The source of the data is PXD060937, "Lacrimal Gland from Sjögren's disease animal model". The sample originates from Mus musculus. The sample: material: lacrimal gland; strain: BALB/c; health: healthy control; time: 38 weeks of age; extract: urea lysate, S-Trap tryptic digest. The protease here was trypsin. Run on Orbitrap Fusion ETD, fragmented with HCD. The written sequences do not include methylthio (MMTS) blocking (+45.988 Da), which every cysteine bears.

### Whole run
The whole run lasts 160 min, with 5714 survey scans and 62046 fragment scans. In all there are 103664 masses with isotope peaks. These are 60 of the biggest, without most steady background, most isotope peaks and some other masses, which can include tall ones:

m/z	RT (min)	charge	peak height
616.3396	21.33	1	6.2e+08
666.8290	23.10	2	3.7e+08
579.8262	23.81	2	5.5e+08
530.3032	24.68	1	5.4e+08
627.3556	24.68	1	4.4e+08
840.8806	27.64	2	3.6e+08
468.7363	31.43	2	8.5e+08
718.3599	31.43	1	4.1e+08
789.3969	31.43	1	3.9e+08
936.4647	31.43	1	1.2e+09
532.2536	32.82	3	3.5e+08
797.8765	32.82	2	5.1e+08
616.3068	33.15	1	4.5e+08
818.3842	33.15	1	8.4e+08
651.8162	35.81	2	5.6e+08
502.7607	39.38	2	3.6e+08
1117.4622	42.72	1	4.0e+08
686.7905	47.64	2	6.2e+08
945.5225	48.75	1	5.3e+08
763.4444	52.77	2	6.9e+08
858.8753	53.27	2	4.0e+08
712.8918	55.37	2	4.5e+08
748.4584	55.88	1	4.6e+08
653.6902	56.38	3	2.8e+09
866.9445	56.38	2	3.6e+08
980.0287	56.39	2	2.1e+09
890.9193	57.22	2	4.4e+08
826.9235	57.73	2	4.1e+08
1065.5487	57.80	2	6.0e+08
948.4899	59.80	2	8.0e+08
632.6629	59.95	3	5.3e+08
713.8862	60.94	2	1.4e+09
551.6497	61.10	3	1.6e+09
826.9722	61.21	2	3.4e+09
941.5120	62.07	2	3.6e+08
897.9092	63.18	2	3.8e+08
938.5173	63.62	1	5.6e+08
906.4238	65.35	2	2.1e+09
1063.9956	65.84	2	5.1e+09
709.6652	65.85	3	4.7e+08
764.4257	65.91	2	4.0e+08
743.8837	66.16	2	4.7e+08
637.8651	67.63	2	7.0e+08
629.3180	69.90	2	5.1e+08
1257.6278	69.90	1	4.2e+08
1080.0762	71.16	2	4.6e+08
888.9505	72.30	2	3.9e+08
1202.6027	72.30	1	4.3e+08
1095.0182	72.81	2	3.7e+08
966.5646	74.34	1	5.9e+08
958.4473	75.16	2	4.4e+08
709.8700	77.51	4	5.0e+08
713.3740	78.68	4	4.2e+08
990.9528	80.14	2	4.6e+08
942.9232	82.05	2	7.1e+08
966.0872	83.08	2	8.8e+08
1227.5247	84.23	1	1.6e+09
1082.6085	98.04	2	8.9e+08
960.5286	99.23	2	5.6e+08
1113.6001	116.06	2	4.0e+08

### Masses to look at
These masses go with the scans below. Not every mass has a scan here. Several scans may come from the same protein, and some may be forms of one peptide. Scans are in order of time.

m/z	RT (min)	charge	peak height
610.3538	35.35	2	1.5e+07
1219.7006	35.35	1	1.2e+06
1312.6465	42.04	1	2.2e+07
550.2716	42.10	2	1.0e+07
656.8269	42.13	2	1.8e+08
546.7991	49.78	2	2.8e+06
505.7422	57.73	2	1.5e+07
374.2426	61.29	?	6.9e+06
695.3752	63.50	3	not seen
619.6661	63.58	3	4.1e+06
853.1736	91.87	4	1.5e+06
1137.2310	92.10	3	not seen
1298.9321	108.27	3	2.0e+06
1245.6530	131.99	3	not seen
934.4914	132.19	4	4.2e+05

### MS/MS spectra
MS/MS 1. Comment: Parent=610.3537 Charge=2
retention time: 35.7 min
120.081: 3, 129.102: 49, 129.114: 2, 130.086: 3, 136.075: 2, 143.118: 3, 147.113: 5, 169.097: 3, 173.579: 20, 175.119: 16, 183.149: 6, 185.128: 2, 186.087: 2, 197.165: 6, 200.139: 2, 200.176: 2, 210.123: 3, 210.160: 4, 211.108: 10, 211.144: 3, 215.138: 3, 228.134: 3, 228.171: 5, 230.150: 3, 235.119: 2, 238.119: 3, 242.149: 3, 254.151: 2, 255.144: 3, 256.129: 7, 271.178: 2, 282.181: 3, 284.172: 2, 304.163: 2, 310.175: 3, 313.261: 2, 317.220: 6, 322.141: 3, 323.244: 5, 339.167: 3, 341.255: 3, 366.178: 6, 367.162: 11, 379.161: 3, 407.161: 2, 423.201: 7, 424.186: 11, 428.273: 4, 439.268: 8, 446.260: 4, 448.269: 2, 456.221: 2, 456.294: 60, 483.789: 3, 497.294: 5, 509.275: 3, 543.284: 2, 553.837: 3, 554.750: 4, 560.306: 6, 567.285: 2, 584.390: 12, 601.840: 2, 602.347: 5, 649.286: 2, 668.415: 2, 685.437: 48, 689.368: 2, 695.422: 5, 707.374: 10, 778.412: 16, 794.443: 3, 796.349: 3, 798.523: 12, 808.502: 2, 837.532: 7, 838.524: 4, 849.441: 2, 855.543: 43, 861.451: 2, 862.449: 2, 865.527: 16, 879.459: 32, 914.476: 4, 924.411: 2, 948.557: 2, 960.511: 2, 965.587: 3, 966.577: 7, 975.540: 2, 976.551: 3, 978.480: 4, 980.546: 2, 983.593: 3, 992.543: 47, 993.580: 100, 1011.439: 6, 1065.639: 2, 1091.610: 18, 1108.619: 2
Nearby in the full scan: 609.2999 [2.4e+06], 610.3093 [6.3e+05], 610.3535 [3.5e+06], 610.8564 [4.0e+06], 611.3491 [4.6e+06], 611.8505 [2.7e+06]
Assignments: 147.113 y1; 317.220 y3; 446.260 y4; 560.306 y5; 707.374 y6; 778.412 y7; 879.459 y8; 992.543 y9; 1091.610 y10; 228.171 b2; 341.255 b3; 960.511 b9; 129.102 y1-18; 130.086 y1-17; 543.284 y5-17; 689.368 y6-18; 861.451 y8-18; 210.160 b2-18; 211.144 b2-17; 323.244 b3-18; 200.176 a2; 313.261 a3; 601.840 prec-17^2+; 120.081 Imm-F; 862.449 y8-18 isotope
Sequences that fit: {"KVITAFNEGLK": "99%"}
From: Hemoglobin subunit beta-2 (Hbb-b2, P02089) (or a close relative)

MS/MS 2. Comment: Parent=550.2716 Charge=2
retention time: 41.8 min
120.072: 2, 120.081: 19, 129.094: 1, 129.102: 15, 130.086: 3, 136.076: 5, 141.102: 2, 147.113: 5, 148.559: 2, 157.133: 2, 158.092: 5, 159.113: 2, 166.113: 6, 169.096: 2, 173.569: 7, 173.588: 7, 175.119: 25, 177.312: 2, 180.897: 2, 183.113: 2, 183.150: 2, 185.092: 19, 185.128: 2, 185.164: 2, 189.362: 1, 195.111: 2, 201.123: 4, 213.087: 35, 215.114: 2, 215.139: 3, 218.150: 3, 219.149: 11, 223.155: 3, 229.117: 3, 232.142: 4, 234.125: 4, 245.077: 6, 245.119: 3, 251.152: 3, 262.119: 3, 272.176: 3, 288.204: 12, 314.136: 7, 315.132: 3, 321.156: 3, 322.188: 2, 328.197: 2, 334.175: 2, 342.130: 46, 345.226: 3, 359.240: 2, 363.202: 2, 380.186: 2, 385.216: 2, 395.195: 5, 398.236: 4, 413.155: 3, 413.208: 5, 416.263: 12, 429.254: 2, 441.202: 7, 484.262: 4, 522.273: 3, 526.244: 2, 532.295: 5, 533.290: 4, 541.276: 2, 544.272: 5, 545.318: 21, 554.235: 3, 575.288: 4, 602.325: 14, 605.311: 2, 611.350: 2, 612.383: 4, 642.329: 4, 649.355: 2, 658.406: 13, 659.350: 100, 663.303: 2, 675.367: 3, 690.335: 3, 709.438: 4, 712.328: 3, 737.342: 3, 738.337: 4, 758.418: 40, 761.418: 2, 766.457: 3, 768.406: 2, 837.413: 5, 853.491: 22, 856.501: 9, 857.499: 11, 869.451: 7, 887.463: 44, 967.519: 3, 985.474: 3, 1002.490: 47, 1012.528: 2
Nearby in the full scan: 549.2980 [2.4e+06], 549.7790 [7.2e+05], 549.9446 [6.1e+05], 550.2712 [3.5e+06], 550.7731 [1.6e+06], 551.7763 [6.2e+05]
Assignments: 175.119 y1; 232.142 y2; 345.226 y3; 416.263 y4; 602.325 y6; 659.350 y7; 758.418 y8; 887.463 y9; 1002.490 y10; 213.087 b2; 342.130 b3; 441.202 b4; 158.092 y1-17; 215.114 y2-17; 328.197 y3-17; 642.329 y7-17; 869.451 y9-18; 185.092 a2; 314.136 a3; 157.133 int AL-28; 185.128 int AL; 201.123 int EV-28; 229.117 int EV; 245.077 int DE; 315.132 int GGEA
Sequences that fit: {"PDEVGGEALGR": "99%"}
From: Hemoglobin subunit beta-2 (Hbb-b2, P02089) (or a close relative)

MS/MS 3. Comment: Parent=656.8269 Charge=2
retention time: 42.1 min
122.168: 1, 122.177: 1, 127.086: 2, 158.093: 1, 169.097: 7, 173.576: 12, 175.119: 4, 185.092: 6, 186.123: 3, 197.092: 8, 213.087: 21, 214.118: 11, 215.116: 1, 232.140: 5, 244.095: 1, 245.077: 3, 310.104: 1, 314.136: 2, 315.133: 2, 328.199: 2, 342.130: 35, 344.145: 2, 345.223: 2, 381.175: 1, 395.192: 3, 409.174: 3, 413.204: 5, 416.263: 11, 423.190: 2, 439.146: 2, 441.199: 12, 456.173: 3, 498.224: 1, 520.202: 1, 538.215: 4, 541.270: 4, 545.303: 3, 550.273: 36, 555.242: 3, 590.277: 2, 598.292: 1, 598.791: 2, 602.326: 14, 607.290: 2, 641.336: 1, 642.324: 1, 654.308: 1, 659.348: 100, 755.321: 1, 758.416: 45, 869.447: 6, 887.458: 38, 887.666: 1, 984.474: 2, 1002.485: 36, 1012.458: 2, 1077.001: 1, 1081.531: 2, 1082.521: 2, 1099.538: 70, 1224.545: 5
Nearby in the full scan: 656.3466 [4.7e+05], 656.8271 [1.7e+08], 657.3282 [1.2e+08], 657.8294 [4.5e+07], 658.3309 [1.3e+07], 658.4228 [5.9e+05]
Relative to scan 2, the neutral mass is about 213.11 Da heavier. The two peak together, so the shorter may have broken off the longer in the ion source. Shared peaks include scan 2's y2, y3, y4, y6, y7, y8, y9 and y10. Moved by the same mass: scan 2's b3 to 555.242 (b5 here), b4 to 654.308 (b6 here).
Assignments: 175.119 y1; 232.140 y2; 345.223 y3; 416.263 y4; 545.303 y5; 602.326 y6; 659.348 y7; 758.416 y8; 887.458 y9; 1002.485 y10; 1099.538 y11; 550.273 y11^2+; 607.290 y12^2+; 214.118 b2; 555.242 b5; 654.308 b6; 158.093 y1-17; 215.116 y2-17; 328.199 y3-17; 641.336 y7-18; 642.324 y7-17; 869.447 y9-18; 984.474 y10-18; 1082.521 y11-17; 541.270 y11-18^2+; 598.292 y12-18^2+; 197.092 b2-17; 409.174 b4-17; 538.215 b5-17; 186.123 a2; 185.092 int PD-28; 213.087 int PD; 244.095 int GGE; 245.077 int DE; 342.130 int PDE; 344.145 int DEV; 441.199 int PDEV; 456.173 int NPDE; 598.791 y12-18^2+ isotope
Sequences that fit: {"VNPDEVGGEALGR": "99%"}
From: Hemoglobin subunit beta-2 (Hbb-b2, P02089) (or a close relative)

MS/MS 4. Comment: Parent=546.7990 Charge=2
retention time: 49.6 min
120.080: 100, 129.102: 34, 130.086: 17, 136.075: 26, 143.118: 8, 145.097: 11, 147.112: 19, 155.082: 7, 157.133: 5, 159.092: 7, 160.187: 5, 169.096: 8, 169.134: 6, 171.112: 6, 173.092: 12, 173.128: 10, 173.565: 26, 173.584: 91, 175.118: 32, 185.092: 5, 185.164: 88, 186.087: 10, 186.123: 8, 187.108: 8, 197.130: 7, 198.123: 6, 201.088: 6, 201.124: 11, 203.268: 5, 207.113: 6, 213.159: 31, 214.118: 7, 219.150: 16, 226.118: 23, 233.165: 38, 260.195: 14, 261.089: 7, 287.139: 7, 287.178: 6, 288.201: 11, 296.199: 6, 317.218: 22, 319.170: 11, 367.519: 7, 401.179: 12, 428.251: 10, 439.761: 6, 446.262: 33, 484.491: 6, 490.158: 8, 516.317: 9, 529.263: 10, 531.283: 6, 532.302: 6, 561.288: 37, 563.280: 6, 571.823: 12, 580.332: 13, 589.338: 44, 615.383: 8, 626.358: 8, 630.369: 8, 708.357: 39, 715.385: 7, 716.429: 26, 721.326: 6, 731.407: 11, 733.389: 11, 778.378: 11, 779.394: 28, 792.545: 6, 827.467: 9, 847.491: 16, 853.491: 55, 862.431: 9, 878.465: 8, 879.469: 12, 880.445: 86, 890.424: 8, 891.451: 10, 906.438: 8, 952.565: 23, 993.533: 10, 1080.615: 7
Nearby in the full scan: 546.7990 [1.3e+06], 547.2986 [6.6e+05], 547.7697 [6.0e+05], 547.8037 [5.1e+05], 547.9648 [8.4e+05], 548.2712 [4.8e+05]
Compared with scan 1, this peptide measures about 127.11 Da lighter. The peaks in common include that scan's y1, y3 and y4.
Assignments: 147.112 y1; 260.195 y2; 317.218 y3; 446.262 y4; 561.288 y5; 708.357 y6; 779.394 y7; 880.445 y8; 993.533 y9; 213.159 b2; 129.102 y1-18; 130.086 y1-17; 428.251 y4-18; 862.431 y8-18; 296.199 b3-18; 185.164 a2; 120.080 Imm-F
Sequences that fit: {"VITAFN[Deamidated]EGLK": "99%"}
From: Hemoglobin subunit beta-2 (Hbb-b2, P02089) (or a close relative)

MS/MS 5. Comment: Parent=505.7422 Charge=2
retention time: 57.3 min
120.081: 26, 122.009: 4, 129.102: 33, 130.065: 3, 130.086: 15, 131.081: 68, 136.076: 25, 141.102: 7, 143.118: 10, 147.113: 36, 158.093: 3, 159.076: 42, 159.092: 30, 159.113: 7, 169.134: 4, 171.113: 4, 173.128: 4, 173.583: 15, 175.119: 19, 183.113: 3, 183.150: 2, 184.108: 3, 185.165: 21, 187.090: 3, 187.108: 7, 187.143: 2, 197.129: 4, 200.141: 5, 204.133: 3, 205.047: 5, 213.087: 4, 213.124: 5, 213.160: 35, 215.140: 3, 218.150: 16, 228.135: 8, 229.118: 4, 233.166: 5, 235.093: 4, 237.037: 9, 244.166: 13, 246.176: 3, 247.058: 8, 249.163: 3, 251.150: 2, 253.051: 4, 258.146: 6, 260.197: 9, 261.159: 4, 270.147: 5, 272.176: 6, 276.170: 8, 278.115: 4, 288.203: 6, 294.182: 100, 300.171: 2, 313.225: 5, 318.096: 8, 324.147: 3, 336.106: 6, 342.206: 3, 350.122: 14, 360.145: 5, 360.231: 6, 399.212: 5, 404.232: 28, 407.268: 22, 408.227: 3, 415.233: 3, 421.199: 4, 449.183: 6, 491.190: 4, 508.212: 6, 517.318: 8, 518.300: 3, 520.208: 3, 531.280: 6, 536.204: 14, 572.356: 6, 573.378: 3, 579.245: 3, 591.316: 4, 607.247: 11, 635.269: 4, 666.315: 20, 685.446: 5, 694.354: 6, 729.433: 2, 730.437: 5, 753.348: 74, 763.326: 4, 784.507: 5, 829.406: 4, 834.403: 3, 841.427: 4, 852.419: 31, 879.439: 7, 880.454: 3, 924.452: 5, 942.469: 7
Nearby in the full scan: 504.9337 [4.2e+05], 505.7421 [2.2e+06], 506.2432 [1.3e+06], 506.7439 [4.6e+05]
Assignments: 147.113 y1; 218.150 y2; 404.232 y3; 517.318 y4; 666.315 y5; 753.348 y6; 852.419 y7; 159.076 b2; 258.146 b3; 129.102 y1-18; 130.086 y1-17; 200.141 y2-18; 834.403 y7-18; 131.081 a2; 318.096 int VSC-18; 336.106 int VSC; 350.122 int SCL; 520.208 int CLWA; 536.204 int SCLW; 159.092 Imm-W
Sequences that fit: {"SAVSCLWAK": "99%"}
From: Hemoglobin subunit beta-2 (Hbb-b2, P02089) (or a close relative)

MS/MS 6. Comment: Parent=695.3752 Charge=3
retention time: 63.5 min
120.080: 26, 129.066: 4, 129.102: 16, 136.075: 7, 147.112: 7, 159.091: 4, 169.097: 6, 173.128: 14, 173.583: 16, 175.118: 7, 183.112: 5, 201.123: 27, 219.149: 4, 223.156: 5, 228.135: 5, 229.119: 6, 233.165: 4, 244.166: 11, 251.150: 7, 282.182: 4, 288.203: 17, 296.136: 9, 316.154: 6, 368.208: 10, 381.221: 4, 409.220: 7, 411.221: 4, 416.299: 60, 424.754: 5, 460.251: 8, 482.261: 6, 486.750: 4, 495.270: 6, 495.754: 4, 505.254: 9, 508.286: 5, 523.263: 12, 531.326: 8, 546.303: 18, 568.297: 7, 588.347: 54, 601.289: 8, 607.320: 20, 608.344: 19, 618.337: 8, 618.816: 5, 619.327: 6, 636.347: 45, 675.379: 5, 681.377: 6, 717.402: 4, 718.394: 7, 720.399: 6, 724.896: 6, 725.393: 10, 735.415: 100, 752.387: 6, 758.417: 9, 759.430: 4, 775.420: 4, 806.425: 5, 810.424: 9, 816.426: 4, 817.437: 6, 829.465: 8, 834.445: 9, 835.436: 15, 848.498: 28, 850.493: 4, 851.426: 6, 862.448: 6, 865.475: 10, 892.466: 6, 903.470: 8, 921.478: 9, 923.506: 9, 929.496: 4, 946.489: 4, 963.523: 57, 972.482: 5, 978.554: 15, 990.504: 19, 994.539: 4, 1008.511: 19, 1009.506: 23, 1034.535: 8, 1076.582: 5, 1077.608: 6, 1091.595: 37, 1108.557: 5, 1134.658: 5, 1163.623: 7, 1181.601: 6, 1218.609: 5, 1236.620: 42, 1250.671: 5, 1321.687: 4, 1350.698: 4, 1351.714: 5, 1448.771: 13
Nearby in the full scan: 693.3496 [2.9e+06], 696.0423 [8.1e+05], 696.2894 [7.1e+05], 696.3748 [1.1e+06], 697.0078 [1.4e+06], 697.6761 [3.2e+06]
Assignments: 147.112 y1; 416.299 y3; 531.326 y4; 588.347 y5; 735.415 y6; 368.208 y6^2+; 848.498 y7; 424.754 y7^2+; 963.523 y8; 482.261 y8^2+; 1250.671 y11; 1351.714 y12; 1448.771 y13; 724.896 y13^2+; 129.066 b2; 228.135 b3; 523.263 b6; 636.347 b7; 834.445 b9; 921.478 b10; 1008.511 b11; 1236.620 b13; 618.816 b13^2+; 129.102 y1-18; 717.402 y6-18; 718.394 y6-17; 946.489 y8-17; 505.254 b6-18; 618.337 b7-18; 816.426 b9-18; 903.470 b10-18; 990.504 b11-18; 495.754 b11-18^2+; 1218.609 b13-18; 495.270 a6; 173.128 int SL-28; 183.112 int SL-18; 201.123 int SL; 223.156 int HL-28; 229.119 int LD; 251.150 int HL; 296.136 int GTH; 409.220 int GTHL; 120.080 Imm-F; 1009.506 b11 isotope
Sequences that fit: {"GAVGTHLPTSSLDIFGDLRK": "99%"}
From: Signal peptidase complex catalytic subunit SEC11C (Sec11c, Q9D8V7)

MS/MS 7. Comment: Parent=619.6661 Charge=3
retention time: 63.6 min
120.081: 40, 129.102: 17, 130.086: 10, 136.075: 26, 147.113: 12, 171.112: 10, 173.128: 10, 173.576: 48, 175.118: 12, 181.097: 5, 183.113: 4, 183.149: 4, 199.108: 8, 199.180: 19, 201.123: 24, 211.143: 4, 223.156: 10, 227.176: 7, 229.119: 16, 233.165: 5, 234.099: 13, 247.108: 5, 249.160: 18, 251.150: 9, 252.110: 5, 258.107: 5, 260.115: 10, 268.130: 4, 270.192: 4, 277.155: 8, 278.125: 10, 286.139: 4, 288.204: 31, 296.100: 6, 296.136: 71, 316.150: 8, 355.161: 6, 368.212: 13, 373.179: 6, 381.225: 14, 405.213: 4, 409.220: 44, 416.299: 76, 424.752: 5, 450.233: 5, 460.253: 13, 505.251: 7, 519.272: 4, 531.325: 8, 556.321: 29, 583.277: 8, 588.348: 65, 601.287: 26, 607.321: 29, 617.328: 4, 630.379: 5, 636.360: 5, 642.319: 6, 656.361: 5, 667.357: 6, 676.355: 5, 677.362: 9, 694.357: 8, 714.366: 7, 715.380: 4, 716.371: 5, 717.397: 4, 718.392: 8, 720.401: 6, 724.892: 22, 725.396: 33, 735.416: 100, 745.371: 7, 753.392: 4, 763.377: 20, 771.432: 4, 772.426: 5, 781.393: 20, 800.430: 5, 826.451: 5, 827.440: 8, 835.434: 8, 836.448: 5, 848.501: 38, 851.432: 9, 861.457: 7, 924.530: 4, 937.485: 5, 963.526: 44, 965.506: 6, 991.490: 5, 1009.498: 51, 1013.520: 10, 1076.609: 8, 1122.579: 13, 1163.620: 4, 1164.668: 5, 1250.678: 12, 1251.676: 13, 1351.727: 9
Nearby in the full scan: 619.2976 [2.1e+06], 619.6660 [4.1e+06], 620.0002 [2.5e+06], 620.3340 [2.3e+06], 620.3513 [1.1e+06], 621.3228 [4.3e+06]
Relative to scan 6, this peptide measures about 227.13 Da lighter. The peaks in common include that scan's y6, y6^2+, y7, y7^2+, y8, y11, y12 and y13^2+. Shifted by that mass: scan 6's b6 to 296.136 (b3 here), b7 to 409.220 (b4 here), b9 to 607.321 (b6 here), b10 to 694.357 (b7 here), b11 to 781.393 (b8 here).
Assignments: 147.113 y1; 416.299 y3; 531.325 y4; 588.348 y5; 735.416 y6; 368.212 y6^2+; 848.501 y7; 424.752 y7^2+; 963.526 y8; 1076.609 y9; 1250.678 y11; 1351.727 y12; 724.892 y13^2+; 296.136 b3; 409.220 b4; 607.321 b6; 694.357 b7; 781.393 b8; 1009.498 b10; 505.251 b10^2+; 1122.579 b11; 129.102 y1-18; 130.086 y1-17; 718.392 y6-17; 617.328 y11-17^2+; 667.357 y12-18^2+; 772.426 y14-18^2+; 278.125 b3-18; 763.377 b8-18; 991.490 b10-18; 381.225 a4; 753.392 a8; 171.112 int PT-28; 173.128 int SL-28; 181.097 int PT-18; 183.113 int SL-18; 183.149 int LP-28; 199.108 int PT; 201.123 int SL; 211.143 int LP; 223.156 int HL-28; 229.119 int LD; 251.150 int HL; 268.130 int PTS-18; 270.192 int LR; 286.139 int PTS; 316.150 int SLD; 601.287 int PTSSLD; 120.081 Imm-F; 725.396 y13^2+ isotope; 1251.676 y11 isotope
Sequences that fit: {"GTHLPTSSLDIFGDLRK": "99%"}
From: Signal peptidase complex catalytic subunit SEC11C (Sec11c, Q9D8V7)

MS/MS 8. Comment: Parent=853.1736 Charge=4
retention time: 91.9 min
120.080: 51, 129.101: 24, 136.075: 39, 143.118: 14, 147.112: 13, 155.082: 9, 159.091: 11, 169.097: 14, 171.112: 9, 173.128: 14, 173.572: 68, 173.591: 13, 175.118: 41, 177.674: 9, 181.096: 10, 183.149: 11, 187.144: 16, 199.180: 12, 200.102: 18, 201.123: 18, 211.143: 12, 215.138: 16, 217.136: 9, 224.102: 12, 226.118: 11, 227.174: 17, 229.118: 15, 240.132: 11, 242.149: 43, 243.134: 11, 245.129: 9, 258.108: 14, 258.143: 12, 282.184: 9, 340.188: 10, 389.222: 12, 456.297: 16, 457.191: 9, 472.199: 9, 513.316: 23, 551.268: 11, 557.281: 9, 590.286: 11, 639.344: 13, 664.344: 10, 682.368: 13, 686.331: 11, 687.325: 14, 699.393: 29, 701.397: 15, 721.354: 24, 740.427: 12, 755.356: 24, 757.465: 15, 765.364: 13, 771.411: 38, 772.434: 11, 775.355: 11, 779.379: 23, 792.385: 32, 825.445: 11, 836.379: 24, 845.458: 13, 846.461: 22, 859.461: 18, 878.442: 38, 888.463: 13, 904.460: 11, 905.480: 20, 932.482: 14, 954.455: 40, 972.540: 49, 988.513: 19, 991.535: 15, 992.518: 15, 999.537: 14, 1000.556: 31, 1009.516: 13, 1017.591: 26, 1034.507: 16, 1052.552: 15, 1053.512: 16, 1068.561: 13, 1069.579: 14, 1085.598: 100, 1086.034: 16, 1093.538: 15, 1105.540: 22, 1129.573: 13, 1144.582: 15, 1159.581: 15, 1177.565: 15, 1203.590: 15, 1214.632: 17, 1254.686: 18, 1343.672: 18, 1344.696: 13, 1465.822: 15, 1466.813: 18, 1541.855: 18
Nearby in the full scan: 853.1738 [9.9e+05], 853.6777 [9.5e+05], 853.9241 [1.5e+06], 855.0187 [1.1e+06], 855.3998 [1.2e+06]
Assignments: 175.118 y1; 456.297 y4; 513.316 y5; 699.393 y6; 846.461 y7; 1085.598 y10; 1214.632 y11; 211.143 b2; 755.356 b8; 954.455 b10; 682.368 y6-17; 1068.561 y10-17; 1177.565 b13-18; 183.149 a2; 240.132 int PAA; 120.080 Imm-F; 136.075 Imm-Y; 159.091 Imm-W
Sequences that fit: {"LPGCVPAAAQPGSYPALSAQAAQEPAAFWGPLAR": "90%"}
From: Acetyl-coenzyme A synthetase 2-like, mitochondrial (Acss1, Q99NB1)

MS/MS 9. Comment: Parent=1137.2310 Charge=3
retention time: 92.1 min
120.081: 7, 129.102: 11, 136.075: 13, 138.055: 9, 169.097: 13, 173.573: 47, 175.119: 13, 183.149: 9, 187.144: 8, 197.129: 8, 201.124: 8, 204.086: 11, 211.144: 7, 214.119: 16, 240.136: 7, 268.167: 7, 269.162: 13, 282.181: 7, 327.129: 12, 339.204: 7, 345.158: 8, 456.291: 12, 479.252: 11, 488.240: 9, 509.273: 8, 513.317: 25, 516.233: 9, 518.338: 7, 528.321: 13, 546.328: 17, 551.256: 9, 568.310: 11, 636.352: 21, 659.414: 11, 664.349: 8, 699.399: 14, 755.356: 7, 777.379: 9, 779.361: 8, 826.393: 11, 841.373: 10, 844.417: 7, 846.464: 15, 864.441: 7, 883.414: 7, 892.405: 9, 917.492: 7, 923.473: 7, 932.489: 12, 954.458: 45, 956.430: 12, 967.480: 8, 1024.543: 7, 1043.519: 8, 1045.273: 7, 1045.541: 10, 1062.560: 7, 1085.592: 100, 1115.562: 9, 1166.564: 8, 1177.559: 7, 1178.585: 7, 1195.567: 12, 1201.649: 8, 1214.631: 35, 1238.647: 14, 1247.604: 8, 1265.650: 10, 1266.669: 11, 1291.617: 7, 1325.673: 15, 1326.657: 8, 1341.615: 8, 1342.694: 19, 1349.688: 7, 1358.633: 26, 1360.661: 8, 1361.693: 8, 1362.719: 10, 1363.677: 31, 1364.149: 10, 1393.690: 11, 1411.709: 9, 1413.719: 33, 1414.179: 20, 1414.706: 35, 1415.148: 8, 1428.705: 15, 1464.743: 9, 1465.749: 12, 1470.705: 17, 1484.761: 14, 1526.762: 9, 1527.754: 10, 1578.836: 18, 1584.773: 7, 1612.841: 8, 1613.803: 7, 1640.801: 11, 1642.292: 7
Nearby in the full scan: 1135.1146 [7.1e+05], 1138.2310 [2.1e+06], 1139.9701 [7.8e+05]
Same neutral mass as scan 8, in a different charge state and at about the same time. Shared peaks include that scan's b10, y1, y4, y5, y6, y7, y10 and y11.
Assignments: 175.119 y1; 456.291 y4; 513.317 y5; 699.399 y6; 846.464 y7; 917.492 y8; 1085.592 y10; 1214.631 y11; 1342.694 y12; 1413.719 y13; 1484.761 y14; 1612.841 y15; 1363.677 y27^2+; 211.144 b2; 268.167 b3; 516.233 b5; 755.356 b8; 826.393 b9; 954.458 b10; 1195.567 b13; 1358.633 b14; 1325.673 y12-17; 1177.559 b13-18; 1341.615 b14-17; 183.149 a2; 488.240 a5; 214.119 int AAA; 240.136 int PAA; 282.181 int PAL; 339.204 int VPAA; 568.310 int PALSAQ; 120.081 Imm-F; 136.075 Imm-Y
Sequences that fit: {"LPGCVPAAAQPGSYPALSAQAAQEPAAFWGPLAR": "99%"}
From: Acetyl-coenzyme A synthetase 2-like, mitochondrial (Acss1, Q99NB1)

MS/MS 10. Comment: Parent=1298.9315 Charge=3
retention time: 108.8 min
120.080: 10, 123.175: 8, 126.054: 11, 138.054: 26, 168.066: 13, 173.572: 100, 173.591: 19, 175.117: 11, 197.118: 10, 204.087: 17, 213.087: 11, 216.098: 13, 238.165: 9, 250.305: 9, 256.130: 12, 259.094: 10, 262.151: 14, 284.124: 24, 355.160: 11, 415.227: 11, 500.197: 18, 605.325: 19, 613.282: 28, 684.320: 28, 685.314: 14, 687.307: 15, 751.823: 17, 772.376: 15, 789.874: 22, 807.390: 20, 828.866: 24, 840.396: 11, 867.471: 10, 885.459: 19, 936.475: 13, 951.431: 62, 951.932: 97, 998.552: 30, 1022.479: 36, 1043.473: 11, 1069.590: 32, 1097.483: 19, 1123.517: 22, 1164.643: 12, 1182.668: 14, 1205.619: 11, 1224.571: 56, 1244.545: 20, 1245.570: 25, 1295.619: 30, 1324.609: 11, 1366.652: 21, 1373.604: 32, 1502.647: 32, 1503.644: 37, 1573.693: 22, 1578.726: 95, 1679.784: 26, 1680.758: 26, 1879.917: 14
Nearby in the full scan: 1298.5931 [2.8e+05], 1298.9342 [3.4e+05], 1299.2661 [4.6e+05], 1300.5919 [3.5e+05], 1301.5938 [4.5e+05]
Assignments: none
Sequences that fit: no peptide assigned

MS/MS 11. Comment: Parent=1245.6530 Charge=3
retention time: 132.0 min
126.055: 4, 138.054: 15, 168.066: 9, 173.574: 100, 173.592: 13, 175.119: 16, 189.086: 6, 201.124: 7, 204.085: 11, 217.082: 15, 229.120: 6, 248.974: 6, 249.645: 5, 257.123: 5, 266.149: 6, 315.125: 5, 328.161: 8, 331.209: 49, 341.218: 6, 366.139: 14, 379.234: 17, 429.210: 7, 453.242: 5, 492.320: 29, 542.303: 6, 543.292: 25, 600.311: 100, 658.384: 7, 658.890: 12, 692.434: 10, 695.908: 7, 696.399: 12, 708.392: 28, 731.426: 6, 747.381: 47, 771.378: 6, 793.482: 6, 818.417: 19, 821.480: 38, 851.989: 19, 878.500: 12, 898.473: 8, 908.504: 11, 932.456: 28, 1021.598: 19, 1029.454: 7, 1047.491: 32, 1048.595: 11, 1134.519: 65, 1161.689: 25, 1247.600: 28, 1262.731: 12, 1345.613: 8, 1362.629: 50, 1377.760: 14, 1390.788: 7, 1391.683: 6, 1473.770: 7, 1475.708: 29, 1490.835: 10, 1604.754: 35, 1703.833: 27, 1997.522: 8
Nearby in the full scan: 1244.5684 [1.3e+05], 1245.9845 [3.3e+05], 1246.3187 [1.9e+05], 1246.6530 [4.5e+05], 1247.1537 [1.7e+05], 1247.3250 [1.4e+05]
Assignments: 175.119 y1; 331.209 y3; 543.292 y5; 600.311 y6; 747.381 y7; 818.417 y8; 932.456 y9; 1047.491 y10; 1134.519 y11; 1247.600 y12; 1362.629 y13; 1475.708 y14; 1604.754 y15; 1703.833 y16; 217.082 b2; 708.392 b7; 821.480 b8; 908.504 b9; 1021.598 b10; 1377.760 b14; 1490.835 b15; 429.210 y4-17; 1345.613 y13-17; 189.086 a2; 793.482 a8; 201.124 int IS; 229.120 int VE; 257.123 int GAQ; 266.149 int PPA; 328.161 int AGAQ; 341.218 int QLV; 379.234 int IPPA; 492.320 int PPALI
Sequences that fit: {"SEIPPALISLGEGLITAGAQLVELDLSDNAFGPDGVR": "99%"}
From: Ran GTPase-activating protein 1 (Rangap1, P46061)

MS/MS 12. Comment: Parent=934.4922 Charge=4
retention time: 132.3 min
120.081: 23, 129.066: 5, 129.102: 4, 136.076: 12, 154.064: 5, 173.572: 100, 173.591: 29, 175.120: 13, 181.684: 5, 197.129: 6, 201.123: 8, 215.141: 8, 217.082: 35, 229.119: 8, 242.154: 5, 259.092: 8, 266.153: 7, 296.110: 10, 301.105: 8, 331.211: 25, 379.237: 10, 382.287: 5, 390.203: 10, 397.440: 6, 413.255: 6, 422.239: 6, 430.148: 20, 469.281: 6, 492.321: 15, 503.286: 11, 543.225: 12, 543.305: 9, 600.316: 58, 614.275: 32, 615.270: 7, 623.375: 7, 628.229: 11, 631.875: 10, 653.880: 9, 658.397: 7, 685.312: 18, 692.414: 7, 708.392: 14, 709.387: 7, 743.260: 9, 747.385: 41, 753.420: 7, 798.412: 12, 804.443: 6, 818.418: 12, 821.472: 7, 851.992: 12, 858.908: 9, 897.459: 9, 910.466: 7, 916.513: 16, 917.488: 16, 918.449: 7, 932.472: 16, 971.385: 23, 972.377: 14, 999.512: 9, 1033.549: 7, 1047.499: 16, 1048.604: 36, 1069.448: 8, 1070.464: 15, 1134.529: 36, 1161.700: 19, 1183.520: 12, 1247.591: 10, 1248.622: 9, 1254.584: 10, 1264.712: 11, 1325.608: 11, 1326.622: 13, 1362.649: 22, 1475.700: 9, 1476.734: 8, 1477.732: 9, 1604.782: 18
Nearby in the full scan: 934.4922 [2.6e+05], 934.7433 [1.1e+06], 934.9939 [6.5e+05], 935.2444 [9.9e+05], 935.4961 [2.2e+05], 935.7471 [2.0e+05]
Same neutral mass as scan 11, at another charge and at about the same time. Shared peaks include scan 11's y8, y9, y10, y11, y12, y13, y14 and y15.
Assignments: 175.120 y1; 331.211 y3; 600.316 y6; 747.385 y7; 818.418 y8; 932.472 y9; 1047.499 y10; 1134.529 y11; 1247.591 y12; 1362.649 y13; 1475.700 y14; 1604.782 y15; 217.082 b2; 708.392 b7; 821.472 b8; 1264.712 b13; 999.512 y19-18^2+; 266.153 int PPA; 379.237 int IPPA; 492.321 int PPALI; 120.081 Imm-F
Sequences that fit: {"SEIPPALISLGEGLITAGAQLVELDLSDNAFGPDGVR": "90%"}
From: Ran GTPase-activating protein 1 (Rangap1, P46061)

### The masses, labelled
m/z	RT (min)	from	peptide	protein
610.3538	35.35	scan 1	KVITAFNEGLK	Hbb-b2 (or a close relative)
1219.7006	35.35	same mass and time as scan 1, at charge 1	KVITAFNEGLK	Hbb-b2 (or a close relative)
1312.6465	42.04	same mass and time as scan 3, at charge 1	VNPDEVGGEALGR	Hbb-b2 (or a close relative)
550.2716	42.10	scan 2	PDEVGGEALGR	Hbb-b2 (or a close relative)
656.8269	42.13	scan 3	VNPDEVGGEALGR	Hbb-b2 (or a close relative)
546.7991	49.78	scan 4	VITAFN[Deamidated]EGLK	Hbb-b2 (or a close relative)
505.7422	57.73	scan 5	SAVSCLWAK	Hbb-b2 (or a close relative)
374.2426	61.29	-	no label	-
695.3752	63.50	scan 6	GAVGTHLPTSSLDIFGDLRK	Sec11c
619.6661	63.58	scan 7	GTHLPTSSLDIFGDLRK	Sec11c
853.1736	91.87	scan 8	LPGCVPAAAQPGSYPALSAQAAQEPAAFWGPLAR	Acss1
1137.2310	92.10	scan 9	LPGCVPAAAQPGSYPALSAQAAQEPAAFWGPLAR	Acss1
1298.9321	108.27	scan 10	no label	-
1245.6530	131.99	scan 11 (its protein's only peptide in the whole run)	SEIPPALISLGEGLITAGAQLVELDLSDNAFGPDGVR	Rangap1 (rests on one peptide)
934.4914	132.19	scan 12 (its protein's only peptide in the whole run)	SEIPPALISLGEGLITAGAQLVELDLSDNAFGPDGVR	Rangap1 (rests on one peptide)

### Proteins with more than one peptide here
- Scans 1, 2, 3, 4 and 5: 5 peptides of Hemoglobin subunit beta-2 (Hbb-b2, P02089). These scans cover residues 10-31 and 67-77 of its 147 residues.
- Scans 6 and 7: 2 peptides of Signal peptidase complex catalytic subunit SEC11C (Sec11c, Q9D8V7). These scans cover residues 5-24 of its 192 residues.